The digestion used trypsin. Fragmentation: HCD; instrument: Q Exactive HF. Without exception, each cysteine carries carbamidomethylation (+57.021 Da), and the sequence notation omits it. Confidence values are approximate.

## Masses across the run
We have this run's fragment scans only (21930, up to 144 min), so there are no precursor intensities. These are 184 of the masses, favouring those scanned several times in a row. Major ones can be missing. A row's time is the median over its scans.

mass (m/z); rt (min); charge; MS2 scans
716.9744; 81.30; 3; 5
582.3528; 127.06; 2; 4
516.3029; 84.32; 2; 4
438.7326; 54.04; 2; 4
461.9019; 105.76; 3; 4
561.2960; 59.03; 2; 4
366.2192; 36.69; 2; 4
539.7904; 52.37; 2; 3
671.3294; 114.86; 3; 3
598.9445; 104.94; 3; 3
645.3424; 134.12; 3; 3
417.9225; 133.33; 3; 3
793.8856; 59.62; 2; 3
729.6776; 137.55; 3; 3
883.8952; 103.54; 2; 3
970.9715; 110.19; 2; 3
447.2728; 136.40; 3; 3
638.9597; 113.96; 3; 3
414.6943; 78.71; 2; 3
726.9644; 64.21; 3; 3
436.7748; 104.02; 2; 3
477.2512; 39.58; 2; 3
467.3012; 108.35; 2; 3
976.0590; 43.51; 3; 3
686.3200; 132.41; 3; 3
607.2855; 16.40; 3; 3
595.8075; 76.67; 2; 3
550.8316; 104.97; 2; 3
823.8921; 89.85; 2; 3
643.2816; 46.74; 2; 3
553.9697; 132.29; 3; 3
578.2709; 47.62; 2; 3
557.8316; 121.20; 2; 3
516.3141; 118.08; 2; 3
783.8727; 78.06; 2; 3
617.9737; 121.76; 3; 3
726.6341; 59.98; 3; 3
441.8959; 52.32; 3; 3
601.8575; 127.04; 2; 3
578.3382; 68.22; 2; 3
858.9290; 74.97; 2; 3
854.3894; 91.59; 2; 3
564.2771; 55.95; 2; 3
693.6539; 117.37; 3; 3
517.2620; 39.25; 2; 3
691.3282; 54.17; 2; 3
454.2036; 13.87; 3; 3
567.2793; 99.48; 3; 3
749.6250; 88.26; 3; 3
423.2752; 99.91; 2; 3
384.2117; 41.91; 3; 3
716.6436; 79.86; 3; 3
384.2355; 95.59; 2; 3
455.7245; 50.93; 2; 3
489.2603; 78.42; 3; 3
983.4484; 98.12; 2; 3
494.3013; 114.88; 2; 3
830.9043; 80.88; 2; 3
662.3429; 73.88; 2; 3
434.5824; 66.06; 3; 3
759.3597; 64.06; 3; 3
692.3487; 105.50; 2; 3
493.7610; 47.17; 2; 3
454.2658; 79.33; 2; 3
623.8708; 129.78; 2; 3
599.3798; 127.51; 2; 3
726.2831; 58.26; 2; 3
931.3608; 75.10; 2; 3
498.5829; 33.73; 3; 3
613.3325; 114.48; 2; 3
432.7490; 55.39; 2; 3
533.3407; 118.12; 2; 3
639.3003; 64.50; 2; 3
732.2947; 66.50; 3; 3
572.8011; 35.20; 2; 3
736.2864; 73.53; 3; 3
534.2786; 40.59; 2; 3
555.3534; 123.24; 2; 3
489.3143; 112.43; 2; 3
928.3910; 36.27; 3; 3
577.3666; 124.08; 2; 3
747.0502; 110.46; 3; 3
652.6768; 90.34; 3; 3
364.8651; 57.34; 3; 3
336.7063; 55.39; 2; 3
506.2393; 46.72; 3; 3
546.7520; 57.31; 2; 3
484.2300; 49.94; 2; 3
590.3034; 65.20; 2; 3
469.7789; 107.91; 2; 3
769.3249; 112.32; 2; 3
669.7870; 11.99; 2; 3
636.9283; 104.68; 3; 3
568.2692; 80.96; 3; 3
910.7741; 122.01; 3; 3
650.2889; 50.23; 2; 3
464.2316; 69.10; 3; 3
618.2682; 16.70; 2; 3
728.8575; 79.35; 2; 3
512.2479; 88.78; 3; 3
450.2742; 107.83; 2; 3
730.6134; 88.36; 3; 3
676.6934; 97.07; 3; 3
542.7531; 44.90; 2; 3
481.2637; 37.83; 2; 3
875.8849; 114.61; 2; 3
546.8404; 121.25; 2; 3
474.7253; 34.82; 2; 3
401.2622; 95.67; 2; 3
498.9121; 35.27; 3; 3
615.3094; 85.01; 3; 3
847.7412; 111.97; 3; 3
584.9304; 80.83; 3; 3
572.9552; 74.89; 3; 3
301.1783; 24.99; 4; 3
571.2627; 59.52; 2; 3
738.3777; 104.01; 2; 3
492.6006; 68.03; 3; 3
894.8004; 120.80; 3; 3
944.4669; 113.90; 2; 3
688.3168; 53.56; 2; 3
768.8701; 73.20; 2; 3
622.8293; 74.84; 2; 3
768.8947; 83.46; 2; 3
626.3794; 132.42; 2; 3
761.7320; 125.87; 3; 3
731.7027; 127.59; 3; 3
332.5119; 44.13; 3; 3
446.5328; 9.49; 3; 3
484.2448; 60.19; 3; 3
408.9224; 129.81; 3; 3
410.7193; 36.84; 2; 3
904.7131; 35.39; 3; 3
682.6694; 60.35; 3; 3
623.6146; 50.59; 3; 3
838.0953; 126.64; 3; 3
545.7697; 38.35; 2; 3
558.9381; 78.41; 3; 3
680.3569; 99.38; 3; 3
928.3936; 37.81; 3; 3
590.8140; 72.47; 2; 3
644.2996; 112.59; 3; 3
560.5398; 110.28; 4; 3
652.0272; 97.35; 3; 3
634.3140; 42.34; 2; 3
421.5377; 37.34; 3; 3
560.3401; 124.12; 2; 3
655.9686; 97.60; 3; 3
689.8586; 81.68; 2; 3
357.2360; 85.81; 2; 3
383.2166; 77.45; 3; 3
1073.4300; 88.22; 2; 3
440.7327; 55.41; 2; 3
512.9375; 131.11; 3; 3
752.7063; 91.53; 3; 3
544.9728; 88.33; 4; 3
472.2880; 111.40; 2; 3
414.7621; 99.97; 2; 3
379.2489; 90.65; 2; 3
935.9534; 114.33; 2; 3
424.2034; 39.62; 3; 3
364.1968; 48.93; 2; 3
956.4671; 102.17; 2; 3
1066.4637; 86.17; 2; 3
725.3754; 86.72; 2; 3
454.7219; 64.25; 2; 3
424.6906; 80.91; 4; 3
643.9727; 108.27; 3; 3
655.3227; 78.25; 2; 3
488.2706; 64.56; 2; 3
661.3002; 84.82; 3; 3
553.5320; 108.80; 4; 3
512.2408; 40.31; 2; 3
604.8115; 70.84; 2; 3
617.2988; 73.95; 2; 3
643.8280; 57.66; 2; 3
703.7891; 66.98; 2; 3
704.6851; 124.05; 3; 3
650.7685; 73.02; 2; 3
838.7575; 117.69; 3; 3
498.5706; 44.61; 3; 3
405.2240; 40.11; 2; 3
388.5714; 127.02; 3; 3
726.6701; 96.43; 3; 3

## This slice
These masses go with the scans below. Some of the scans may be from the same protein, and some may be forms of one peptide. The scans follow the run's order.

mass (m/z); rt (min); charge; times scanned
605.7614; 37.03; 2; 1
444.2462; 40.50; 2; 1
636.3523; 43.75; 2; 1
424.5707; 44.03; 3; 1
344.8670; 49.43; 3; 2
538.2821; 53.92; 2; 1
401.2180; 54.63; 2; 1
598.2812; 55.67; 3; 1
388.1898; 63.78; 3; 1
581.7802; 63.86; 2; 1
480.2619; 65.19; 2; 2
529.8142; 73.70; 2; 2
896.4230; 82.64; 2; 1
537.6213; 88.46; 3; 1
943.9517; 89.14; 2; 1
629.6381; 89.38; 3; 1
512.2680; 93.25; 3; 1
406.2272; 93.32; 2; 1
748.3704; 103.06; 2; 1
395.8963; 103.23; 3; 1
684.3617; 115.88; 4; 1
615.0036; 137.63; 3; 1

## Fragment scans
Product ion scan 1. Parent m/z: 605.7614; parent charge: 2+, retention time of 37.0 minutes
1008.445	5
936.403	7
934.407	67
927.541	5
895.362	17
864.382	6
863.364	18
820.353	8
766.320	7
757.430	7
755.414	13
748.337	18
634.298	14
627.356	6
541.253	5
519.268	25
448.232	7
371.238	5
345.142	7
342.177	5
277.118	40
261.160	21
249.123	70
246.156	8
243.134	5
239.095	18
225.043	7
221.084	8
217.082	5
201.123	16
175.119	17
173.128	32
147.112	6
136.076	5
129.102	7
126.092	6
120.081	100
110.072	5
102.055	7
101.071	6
What it could be: {"FEADNDAAMAR": "99%"}
Fragment annotation:
y1 175.12
y2 246.16
y4 448.23
y5 519.27
y6 634.30
y7 748.34
y8 863.36
y9 934.41
b2 277.12
a2 249.12
immonium E 102.06
immonium F 120.08

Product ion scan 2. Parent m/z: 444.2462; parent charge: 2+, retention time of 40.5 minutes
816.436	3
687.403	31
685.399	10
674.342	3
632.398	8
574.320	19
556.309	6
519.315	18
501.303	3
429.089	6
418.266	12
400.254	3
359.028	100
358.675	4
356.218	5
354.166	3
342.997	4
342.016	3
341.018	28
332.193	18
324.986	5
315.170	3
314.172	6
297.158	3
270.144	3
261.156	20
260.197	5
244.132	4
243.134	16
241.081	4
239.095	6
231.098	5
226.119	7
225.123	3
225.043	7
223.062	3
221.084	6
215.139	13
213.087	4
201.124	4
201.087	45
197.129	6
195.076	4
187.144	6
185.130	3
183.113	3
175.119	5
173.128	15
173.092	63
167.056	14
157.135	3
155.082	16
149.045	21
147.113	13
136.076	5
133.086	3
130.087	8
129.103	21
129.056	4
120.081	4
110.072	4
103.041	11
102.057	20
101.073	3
What it could be: {"AELELANK": "99%"}
Fragment annotation:
y1 147.11
y2 261.16
y3 332.19
y5 574.32
y6 687.40
b2 201.09
b3 314.17
y1-H2O 129.10
y1-NH3 130.09
y2-NH3 244.13
y3-NH3 315.17
y5-H2O 556.31
a2 173.09
internal LEL 356.22

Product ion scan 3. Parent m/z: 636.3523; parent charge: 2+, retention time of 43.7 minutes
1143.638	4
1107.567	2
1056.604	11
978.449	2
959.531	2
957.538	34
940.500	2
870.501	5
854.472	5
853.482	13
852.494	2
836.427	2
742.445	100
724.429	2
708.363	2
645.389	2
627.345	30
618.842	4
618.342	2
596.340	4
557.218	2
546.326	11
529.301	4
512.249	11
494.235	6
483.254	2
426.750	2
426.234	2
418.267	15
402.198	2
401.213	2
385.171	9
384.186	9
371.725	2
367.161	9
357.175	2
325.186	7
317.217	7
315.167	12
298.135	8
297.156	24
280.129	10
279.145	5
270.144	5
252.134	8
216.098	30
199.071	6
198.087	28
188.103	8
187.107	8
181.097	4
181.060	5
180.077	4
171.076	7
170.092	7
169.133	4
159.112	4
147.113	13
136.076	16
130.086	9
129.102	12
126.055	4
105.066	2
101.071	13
What it could be: {"QSVSQPVQTGLK": "99%"}
Fragment annotation:
y1 147.11
y3 317.22
y4 418.27
y5 546.33
y6 645.39
y7 742.45
y7^2 371.73
y8 870.50
y9 957.54
y10 1056.60
y11 1143.64
b2 216.10
b3 315.17
b4 402.20
y1-H2O 129.10
y1-NH3 130.09
y5-NH3 529.30
y7-H2O 724.43
y8-H2O 852.49
y8-NH3 853.48
y8-H2O^2 426.75
y9-NH3 940.50
b2-H2O 198.09
b2-NH3 199.07
b3-H2O 297.16
b3-NH3 298.14
b4-H2O 384.19
b4-NH3 385.17
b5-H2O 512.25
b7-H2O 708.36
b8-H2O 836.43
b11-H2O 1107.57
a1 101.07
a2 188.10
precursor-H2O^2 627.35
internal SV-CO 159.11
internal SV 187.11
internal QPV 325.19
internal PVQT 426.23
internal PVQTG 483.25
internal PVQTGL 596.34

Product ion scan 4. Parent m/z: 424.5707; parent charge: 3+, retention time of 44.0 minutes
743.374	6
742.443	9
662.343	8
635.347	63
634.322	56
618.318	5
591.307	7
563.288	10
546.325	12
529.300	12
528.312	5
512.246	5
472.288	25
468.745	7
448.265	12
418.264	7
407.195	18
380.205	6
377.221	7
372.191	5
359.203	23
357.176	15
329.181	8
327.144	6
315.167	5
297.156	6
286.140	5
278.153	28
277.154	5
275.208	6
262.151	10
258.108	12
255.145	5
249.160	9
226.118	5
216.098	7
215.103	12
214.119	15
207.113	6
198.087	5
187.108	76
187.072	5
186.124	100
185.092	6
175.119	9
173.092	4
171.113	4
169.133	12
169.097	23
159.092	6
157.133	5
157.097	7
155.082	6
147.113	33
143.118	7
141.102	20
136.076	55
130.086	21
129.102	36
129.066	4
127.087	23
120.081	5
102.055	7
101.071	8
The same neutral mass as scan 3, in a different charge state and at about the same time. Shared peaks include that scan's b2, b3, y1, y4, y5 and y7.
What it could be: {"QSVSQPVQTGLK": "90%"}
Fragment annotation:
y1 147.11
y4 418.26
y5 546.33
y7 742.44
b2 216.10
b3 315.17
y1-H2O 129.10
y1-NH3 130.09
y5-H2O 528.31
y5-NH3 529.30
b2-H2O 198.09
b3-H2O 297.16
b5-H2O 512.25
a1 101.07

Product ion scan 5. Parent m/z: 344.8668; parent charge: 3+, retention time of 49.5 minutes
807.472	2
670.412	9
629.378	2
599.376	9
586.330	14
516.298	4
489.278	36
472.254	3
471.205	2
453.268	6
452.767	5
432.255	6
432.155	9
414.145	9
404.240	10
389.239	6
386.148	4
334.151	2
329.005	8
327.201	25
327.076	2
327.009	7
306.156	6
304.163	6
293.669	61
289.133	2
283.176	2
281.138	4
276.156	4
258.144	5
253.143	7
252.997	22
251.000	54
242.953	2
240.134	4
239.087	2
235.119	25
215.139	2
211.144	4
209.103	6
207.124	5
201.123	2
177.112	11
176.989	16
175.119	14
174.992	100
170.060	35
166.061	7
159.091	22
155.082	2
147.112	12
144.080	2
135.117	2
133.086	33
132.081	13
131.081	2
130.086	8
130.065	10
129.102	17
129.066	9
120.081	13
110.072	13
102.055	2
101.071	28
What it could be: {"GAPHAPLLEK": "99%"}
Fragment annotation:
y1 147.11
y2 276.16
y3 389.24
y5 599.38
y6 670.41
y7 807.47
y7^2 404.24
y8^2 452.77
b2 129.07
y1-H2O 129.10
y1-NH3 130.09
y2-H2O 258.14
y6-NH3^2 327.20
a2 101.07
immonium E 102.06
immonium H 110.07

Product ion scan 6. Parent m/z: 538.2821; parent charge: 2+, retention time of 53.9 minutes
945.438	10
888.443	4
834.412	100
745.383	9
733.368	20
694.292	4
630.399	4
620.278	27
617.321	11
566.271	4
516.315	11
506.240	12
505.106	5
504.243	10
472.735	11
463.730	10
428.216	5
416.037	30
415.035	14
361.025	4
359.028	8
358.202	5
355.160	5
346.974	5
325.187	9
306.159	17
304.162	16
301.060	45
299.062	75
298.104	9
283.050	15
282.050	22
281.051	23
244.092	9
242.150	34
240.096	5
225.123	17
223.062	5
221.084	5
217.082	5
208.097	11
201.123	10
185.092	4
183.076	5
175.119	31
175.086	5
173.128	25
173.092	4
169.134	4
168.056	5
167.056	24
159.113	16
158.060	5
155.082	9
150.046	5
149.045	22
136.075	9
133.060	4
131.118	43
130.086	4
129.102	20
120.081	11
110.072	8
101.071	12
What it could be: {"LQTLNAEMR": "99%"}
Fragment annotation:
y1 175.12
y2 306.16
y4 506.24
y5 620.28
y6 733.37
y7 834.41
b2 242.15
y8-NH3 945.44
y8-H2O^2 472.74
b2-NH3 225.12
b3-H2O 325.19
internal LNAE 428.22
immonium Q 101.07

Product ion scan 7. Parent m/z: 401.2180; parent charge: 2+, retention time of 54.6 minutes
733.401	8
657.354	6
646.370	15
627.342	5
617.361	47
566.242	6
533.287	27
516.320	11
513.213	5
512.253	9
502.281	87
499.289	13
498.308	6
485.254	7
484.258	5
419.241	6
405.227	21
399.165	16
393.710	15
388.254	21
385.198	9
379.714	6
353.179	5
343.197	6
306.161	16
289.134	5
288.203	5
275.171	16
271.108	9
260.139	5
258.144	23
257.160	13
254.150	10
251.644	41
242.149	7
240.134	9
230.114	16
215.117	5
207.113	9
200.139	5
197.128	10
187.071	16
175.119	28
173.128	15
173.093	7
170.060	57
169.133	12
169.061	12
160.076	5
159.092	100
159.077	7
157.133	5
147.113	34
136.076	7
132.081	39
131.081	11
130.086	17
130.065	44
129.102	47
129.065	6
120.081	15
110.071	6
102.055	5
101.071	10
What it could be: {"EGIPVMR": "80%", "anything else": "20%"}
Fragment annotation:
y1 175.12
y2 306.16
y3 405.23
y4 502.28
y4^2 251.64
b2 187.07
y2-NH3 289.13
y4-NH3 485.25
b2-H2O 169.06
a1 102.06
a2 159.08

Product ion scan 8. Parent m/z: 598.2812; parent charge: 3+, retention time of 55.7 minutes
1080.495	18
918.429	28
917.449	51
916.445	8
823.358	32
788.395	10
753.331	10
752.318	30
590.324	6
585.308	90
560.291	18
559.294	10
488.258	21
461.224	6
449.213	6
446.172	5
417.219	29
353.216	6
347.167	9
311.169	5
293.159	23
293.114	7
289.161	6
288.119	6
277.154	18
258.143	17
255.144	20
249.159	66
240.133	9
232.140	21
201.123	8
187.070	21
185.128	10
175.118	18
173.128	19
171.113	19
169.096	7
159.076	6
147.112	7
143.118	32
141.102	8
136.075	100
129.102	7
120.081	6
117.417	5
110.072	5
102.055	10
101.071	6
What it could be: {"LAYCGVETGEQPAGAGGR": "90%"}
Fragment annotation:
y1 175.12
y2 232.14
y3 289.16
y5 417.22
y6 488.26
y7 585.31
y7^2 293.16
b2 185.13
internal ETG 288.12
internal CGVE 446.17
immonium Q 101.07
immonium E 102.06
immonium Y 136.08

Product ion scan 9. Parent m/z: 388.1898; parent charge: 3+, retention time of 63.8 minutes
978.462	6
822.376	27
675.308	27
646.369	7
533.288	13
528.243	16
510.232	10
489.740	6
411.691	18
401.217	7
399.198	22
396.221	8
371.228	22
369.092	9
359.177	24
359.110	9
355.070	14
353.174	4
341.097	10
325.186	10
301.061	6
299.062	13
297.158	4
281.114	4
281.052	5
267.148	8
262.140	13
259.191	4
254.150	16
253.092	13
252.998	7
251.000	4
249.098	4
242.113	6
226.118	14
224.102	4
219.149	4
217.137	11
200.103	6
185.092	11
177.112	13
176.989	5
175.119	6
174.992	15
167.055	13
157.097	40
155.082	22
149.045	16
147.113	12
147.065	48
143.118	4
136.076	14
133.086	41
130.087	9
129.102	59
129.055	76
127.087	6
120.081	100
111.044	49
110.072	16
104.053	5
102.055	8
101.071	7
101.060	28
What it could be: {"SPGVFFEHDK": "99%"}
Fragment annotation:
y1 147.11
y2 262.14
y3 399.20
y3^2 200.10
y4 528.24
y5 675.31
y6 822.38
y6^2 411.69
y8 978.46
y8^2 489.74
y9^3 359.18
b2 185.09
b3 242.11
y1-H2O 129.10
y1-NH3 130.09
y4-H2O 510.23
b3-H2O 224.10
a2 157.10
internal PGV 254.15
internal PGVF 401.22
immonium E 102.06
immonium H 110.07
immonium F 120.08

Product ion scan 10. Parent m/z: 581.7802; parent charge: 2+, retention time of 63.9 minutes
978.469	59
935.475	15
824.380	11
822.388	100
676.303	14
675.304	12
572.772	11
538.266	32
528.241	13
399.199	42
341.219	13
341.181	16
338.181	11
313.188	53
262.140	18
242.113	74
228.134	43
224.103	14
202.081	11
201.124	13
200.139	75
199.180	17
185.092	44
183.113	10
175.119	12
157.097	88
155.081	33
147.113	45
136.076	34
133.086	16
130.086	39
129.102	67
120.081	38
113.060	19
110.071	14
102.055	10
The same neutral mass as scan 9, in a different charge state and at about the same time. Recurring here: scan 9's b2, b3, y1, y2, y3, y4, y5 and y8.
What it could be: {"SPGVFFEHDK": "99%"}
Fragment annotation:
y1 147.11
y2 262.14
y3 399.20
y4 528.24
y5 675.30
y8 978.47
y9^2 538.27
b2 185.09
b3 242.11
b4 341.18
y1-H2O 129.10
y1-NH3 130.09
b3-H2O 224.10
a2 157.10
a4 313.19
precursor-H2O^2 572.77
internal PG 155.08
immonium E 102.06
immonium H 110.07
immonium F 120.08

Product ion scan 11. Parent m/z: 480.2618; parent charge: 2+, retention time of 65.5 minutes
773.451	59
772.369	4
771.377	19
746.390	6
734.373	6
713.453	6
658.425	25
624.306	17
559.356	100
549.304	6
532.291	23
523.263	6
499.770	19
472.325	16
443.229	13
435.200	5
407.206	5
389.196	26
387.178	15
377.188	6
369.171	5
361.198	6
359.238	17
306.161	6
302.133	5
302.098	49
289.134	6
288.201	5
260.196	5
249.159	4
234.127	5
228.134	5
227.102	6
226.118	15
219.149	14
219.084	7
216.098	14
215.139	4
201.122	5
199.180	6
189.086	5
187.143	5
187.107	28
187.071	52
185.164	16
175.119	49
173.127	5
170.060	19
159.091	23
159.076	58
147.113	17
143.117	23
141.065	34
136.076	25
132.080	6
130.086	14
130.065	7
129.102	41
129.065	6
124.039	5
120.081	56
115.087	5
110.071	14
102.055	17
What it could be: {"GEDVSLALR": "99%"}
Fragment annotation:
y1 175.12
y2 288.20
y3 359.24
y4 472.33
y5 559.36
y6 658.43
y7 773.45
b2 187.07
b3 302.10
a2 159.08
internal SL-CO 173.13
internal VS 187.11
internal SL 201.12
internal DVS 302.13
immonium E 102.06

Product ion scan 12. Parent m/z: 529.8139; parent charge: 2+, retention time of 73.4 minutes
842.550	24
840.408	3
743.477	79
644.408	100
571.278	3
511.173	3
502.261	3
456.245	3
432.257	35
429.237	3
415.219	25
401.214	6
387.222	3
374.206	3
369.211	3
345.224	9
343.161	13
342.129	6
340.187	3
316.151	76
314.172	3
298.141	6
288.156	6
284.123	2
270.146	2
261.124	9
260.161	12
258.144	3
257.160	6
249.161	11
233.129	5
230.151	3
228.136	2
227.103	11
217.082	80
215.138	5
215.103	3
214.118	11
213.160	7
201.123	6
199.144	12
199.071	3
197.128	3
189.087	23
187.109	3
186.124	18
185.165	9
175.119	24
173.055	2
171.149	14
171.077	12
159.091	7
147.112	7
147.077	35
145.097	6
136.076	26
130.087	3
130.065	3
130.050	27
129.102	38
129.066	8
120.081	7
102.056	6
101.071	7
What it could be: {"TDVVIVSAVR": "99%"}
Fragment annotation:
y1 175.12
y3 345.22
y4 432.26
y6 644.41
y7 743.48
y8 842.55
b2 217.08
b3 316.15
b4 415.22
y2-NH3 257.16
b2-H2O 199.07
b3-H2O 298.14
a2 189.09
a3 288.16
a4 387.22
internal VV-CO 171.15
internal VI-CO 185.17
internal VS 187.11
internal VV 199.14
internal VI 213.16
internal DV 215.10
internal VSA 258.14
internal DVV 314.17

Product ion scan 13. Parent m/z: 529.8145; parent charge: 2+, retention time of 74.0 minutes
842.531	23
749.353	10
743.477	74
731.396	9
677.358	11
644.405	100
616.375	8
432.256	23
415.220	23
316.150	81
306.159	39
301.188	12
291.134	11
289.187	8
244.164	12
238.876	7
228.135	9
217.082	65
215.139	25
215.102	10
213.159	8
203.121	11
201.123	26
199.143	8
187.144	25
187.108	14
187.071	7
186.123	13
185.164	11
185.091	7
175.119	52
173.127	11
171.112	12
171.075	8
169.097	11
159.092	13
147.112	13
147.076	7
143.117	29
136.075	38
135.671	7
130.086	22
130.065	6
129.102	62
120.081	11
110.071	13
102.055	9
Same precursor as scan 12. The peaks in common include scan 12's b2, b3, b4, y1, y4, y6 and y7.
What it could be: {"TDVVIVSAVR": "99%"}
Fragment annotation:
y1 175.12
y4 432.26
y6 644.41
y7 743.48
b2 217.08
b3 316.15
b4 415.22
internal AV-CO 143.12
internal VS-H2O 169.10
internal AV 171.11
internal VI-CO 185.16
internal VS 187.11
internal VV 199.14
internal VI 213.16
internal DV 215.10

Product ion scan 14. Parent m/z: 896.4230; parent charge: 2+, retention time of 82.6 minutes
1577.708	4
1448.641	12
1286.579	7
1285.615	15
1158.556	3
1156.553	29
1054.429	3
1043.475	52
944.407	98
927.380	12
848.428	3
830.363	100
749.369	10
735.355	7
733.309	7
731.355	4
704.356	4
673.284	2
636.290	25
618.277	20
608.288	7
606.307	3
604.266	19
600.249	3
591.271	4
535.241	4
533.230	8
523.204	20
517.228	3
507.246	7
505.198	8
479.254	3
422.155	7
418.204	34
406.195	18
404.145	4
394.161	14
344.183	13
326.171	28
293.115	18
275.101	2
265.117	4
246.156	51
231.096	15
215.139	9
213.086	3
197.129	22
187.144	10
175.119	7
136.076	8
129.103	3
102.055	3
What it could be: unknown

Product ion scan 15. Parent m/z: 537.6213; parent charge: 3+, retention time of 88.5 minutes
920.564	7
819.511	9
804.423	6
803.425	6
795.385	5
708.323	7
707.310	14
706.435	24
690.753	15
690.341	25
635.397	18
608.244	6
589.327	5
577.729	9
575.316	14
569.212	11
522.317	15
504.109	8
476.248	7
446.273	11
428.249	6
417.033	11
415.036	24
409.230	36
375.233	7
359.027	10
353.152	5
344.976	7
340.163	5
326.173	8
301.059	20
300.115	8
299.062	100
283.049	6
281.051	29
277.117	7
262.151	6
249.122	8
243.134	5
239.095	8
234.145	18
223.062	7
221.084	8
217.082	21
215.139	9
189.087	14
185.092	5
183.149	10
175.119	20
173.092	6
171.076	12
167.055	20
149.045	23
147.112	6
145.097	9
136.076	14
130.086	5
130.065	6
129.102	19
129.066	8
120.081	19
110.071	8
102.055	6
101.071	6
What it could be: {"TDTASSGATLALLPHR": "99%"}
Fragment annotation:
y1 175.12
y3 409.23
y4 522.32
y5 635.40
y6 706.44
y7 819.51
y8 920.56
b2 217.08
b3-H2O 300.12
a2 189.09
immonium H 110.07
Probable co-eluting peptide: YGHSYVPLDEALSR (3+, m/z 536.27): y2 262.15, y3 375.23, y4 446.27, y5 575.32, b5 608.24, y6 690.34, b6 707.31, y7 803.43

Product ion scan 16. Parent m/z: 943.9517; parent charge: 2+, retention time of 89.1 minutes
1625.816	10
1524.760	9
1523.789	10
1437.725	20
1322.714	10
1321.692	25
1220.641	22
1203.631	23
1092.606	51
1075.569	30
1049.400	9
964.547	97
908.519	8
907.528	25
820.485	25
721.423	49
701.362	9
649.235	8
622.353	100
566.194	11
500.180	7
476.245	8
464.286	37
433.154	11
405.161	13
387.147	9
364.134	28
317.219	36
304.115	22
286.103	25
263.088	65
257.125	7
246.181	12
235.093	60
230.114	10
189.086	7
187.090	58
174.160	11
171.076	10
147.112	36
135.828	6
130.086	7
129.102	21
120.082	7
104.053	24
What it could be: {"MMTSDTQQGSVVGTFAVK": "99%"}
Fragment annotation:
y1 147.11
y2 246.18
y3 317.22
y4 464.29
y6 622.35
y7 721.42
y8 820.49
y9 907.53
y10 964.55
y11 1092.61
y12 1220.64
y13 1321.69
y15 1523.79
b2 263.09
b3 364.13
b5 566.19
y1-H2O 129.10
y1-NH3 130.09
y11-NH3 1075.57
y12-NH3 1203.63
b4-H2O 433.15
b6-H2O 649.24
b10-H2O 1049.40
a2 235.09
internal TS-H2O 171.08
internal TS 189.09
internal TQ 230.11
internal QQ 257.13
internal TSD-H2O 286.10
internal TSD 304.12
internal TSDT 405.16
immonium M 104.05
immonium F 120.08

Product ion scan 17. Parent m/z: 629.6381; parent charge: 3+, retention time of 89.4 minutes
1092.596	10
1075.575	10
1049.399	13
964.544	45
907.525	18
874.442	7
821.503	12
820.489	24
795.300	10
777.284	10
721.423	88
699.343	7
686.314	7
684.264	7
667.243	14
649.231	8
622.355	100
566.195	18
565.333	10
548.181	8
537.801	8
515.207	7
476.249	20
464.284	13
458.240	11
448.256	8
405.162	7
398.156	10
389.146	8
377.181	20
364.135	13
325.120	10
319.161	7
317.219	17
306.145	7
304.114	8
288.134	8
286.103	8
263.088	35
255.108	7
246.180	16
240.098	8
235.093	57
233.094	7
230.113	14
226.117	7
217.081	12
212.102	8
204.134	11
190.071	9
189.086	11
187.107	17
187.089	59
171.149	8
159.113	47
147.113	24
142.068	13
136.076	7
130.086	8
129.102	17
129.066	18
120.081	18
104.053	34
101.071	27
The same neutral mass as scan 16, in a different charge state and at about the same time. Shared peaks include that scan's y3, y4, y6, y7, y8, y9, y10 and y11.
What it could be: {"MMTSDTQQGSVVGTFAVK": "99%"}
Fragment annotation:
y1 147.11
y2 246.18
y3 317.22
y3^2 159.11
y4 464.28
y5 565.33
y6 622.36
y7 721.42
y8 820.49
y9 907.53
y10 964.54
y11 1092.60
b2 263.09
b3 364.14
b5 566.20
b6 667.24
b7 795.30
y1-H2O 129.10
y1-NH3 130.09
y11-NH3 1075.58
y11-H2O^2 537.80
b5-H2O 548.18
b6-H2O 649.23
b7-H2O 777.28
b10-H2O 1049.40
a2 235.09
internal SV 187.11
internal TS 189.09
internal TQ-H2O 212.10
internal DT 217.08
internal TQ 230.11
internal MT 233.09
internal TSD-H2O 286.10
internal GTF-H2O 288.13
internal TSD 304.11
internal GTF 306.15
internal GTFA 377.18
internal TSDT 405.16
immonium Q 101.07
immonium M 104.05
immonium F 120.08

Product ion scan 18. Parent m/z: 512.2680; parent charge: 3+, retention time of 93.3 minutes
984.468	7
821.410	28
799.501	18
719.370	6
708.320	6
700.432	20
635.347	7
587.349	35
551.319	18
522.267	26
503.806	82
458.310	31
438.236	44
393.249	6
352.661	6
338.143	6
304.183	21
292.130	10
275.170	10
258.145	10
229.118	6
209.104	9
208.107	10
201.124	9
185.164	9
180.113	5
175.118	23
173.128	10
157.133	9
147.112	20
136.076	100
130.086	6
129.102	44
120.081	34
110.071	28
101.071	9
What it could be: {"LAAHEIADYIYQK": "99%"}
Fragment annotation:
y1 147.11
y2 275.17
y3 438.24
y4 551.32
b5 522.27
b6 635.35
b8 821.41
b9 984.47
y1-H2O 129.10
y1-NH3 130.09
y2-NH3 258.15
a2 157.13
internal AH 209.10
internal YQ 292.13
internal AHE 338.14
immonium Q 101.07
immonium H 110.07
immonium Y 136.08

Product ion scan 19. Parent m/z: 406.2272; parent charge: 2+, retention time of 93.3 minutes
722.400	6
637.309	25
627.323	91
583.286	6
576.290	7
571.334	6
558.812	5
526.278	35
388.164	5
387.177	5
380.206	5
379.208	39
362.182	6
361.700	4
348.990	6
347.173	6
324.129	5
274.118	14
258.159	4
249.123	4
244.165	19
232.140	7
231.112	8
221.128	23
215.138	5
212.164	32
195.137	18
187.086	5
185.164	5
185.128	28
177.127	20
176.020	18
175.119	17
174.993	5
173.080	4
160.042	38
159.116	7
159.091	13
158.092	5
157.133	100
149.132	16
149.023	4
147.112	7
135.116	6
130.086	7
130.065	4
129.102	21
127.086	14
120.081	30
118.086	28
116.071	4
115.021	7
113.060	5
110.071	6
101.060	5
What it could be: {"ALTFFGR": "98%"}
Fragment annotation:
y1 175.12
y2 232.14
y3 379.21
y4 526.28
y5 627.32
b2 185.13
y1-NH3 158.09
y3-NH3 362.18
y6-H2O 722.40
y6-H2O^2 361.70
a2 157.13
internal LT 215.14
internal TF-CO 221.13
internal TF-H2O 231.11
internal TF 249.12
immonium F 120.08

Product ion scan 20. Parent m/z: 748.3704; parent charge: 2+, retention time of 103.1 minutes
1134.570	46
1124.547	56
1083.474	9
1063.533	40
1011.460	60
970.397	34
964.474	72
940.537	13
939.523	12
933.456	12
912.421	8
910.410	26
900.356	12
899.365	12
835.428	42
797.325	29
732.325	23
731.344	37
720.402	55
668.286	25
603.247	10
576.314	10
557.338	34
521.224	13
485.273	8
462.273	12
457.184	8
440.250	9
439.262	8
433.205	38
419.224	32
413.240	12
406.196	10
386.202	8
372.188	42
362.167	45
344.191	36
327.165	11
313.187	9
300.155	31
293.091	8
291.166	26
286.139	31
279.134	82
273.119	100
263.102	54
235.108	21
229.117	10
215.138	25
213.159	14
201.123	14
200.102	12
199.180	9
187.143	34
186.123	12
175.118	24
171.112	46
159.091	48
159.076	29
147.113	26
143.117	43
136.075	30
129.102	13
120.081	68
What it could be: {"FDVAVEDYPTLAR": "90%"}
Fragment annotation:
y1 175.12
y5 557.34
y6 720.40
y7 835.43
y8 964.47
y9 1063.53
y10 1134.57
b2 263.10
b3 362.17
b4 433.21
a2 235.11
internal DVA 286.14
internal AVE 300.16
immonium F 120.08
immonium Y 136.08

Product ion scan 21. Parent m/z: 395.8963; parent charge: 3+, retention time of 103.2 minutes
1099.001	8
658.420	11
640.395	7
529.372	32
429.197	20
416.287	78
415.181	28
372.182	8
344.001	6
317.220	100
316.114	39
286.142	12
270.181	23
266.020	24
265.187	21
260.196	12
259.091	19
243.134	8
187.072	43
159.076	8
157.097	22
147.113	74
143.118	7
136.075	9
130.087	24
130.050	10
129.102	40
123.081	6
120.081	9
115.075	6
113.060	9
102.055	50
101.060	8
What it could be: {"VGEEIEIVGIK": "99%"}
Fragment annotation:
y1 147.11
y2 260.20
y3 317.22
y4 416.29
y5 529.37
y5^2 265.19
y6 658.42
b2 157.10
b3 286.14
b4 415.18
y1-NH3 130.09
y6-H2O 640.40
a2 129.10
internal GE-CO 159.08
internal GE 187.07
internal EI 243.13
internal EE 259.09
internal IVG 270.18
internal GEE 316.11
internal GEEI 429.20
immonium E 102.06

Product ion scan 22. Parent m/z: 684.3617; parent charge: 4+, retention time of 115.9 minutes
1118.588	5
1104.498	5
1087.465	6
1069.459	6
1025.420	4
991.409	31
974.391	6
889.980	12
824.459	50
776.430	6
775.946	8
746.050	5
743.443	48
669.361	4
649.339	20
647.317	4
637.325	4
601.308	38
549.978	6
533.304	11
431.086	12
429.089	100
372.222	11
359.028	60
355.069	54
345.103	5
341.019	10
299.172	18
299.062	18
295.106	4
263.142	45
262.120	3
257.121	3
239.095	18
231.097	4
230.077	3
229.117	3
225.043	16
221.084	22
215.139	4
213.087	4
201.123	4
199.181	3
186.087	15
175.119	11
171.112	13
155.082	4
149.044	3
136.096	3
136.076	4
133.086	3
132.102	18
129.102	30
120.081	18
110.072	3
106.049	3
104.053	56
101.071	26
What it could be: {"LGQAETENLMPHDLINSKPISSAIR": "90%"}
Fragment annotation:
y1 175.12
y5 533.30
y7 743.44
y7^2 372.22
y14^2 775.95
y15^2 824.46
y15^3 549.98
y16^2 889.98
y18^3 669.36
y20^2 1118.59
y20^3 746.05
b2 171.11
b3 299.17
immonium Q 101.07
immonium M 104.05
immonium H 110.07

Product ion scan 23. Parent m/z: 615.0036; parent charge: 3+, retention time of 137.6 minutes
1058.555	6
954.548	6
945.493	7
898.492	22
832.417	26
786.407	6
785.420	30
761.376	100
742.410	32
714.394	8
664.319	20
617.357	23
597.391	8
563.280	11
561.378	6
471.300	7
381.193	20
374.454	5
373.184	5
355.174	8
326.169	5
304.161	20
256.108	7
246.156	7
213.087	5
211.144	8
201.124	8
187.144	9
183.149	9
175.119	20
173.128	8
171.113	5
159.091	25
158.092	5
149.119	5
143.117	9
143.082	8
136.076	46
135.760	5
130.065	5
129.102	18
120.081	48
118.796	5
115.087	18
What it could be: {"AAGIDPIFLLAPTSTEAR": "99%"}
Fragment annotation:
y1 175.12
y2 246.16
y5 563.28
y6 664.32
y7 761.38
y7^2 381.19
y8 832.42
y9 945.49
b2 143.08
b8 785.42
b9 898.49
y1-NH3 158.09
a2 115.09
internal GI-CO 143.12
internal GI 171.11
internal PI-CO 183.15
internal PI 211.14
internal DP 213.09
internal IDP 326.17
immonium F 120.08

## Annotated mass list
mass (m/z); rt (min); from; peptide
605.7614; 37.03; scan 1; FEADNDAAMAR
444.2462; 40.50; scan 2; AELELANK
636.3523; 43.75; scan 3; QSVSQPVQTGLK
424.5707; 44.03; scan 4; QSVSQPVQTGLK
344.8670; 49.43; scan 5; GAPHAPLLEK
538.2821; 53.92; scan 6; LQTLNAEMR
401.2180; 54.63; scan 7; EGIPVMR (uncertain)
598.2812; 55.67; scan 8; LAYCGVETGEQPAGAGGR
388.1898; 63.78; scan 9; SPGVFFEHDK
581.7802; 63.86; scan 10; SPGVFFEHDK
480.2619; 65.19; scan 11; GEDVSLALR
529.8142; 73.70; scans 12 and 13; TDVVIVSAVR
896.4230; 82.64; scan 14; unlabelled
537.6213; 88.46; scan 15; TDTASSGATLALLPHR
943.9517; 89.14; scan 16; MMTSDTQQGSVVGTFAVK
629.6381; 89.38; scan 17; MMTSDTQQGSVVGTFAVK
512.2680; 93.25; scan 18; LAAHEIADYIYQK
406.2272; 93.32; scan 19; ALTFFGR
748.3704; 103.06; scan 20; FDVAVEDYPTLAR
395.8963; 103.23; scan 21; VGEEIEIVGIK
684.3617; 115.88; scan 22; LGQAETENLMPHDLINSKPISSAIR
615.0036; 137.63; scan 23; AAGIDPIFLLAPTSTEAR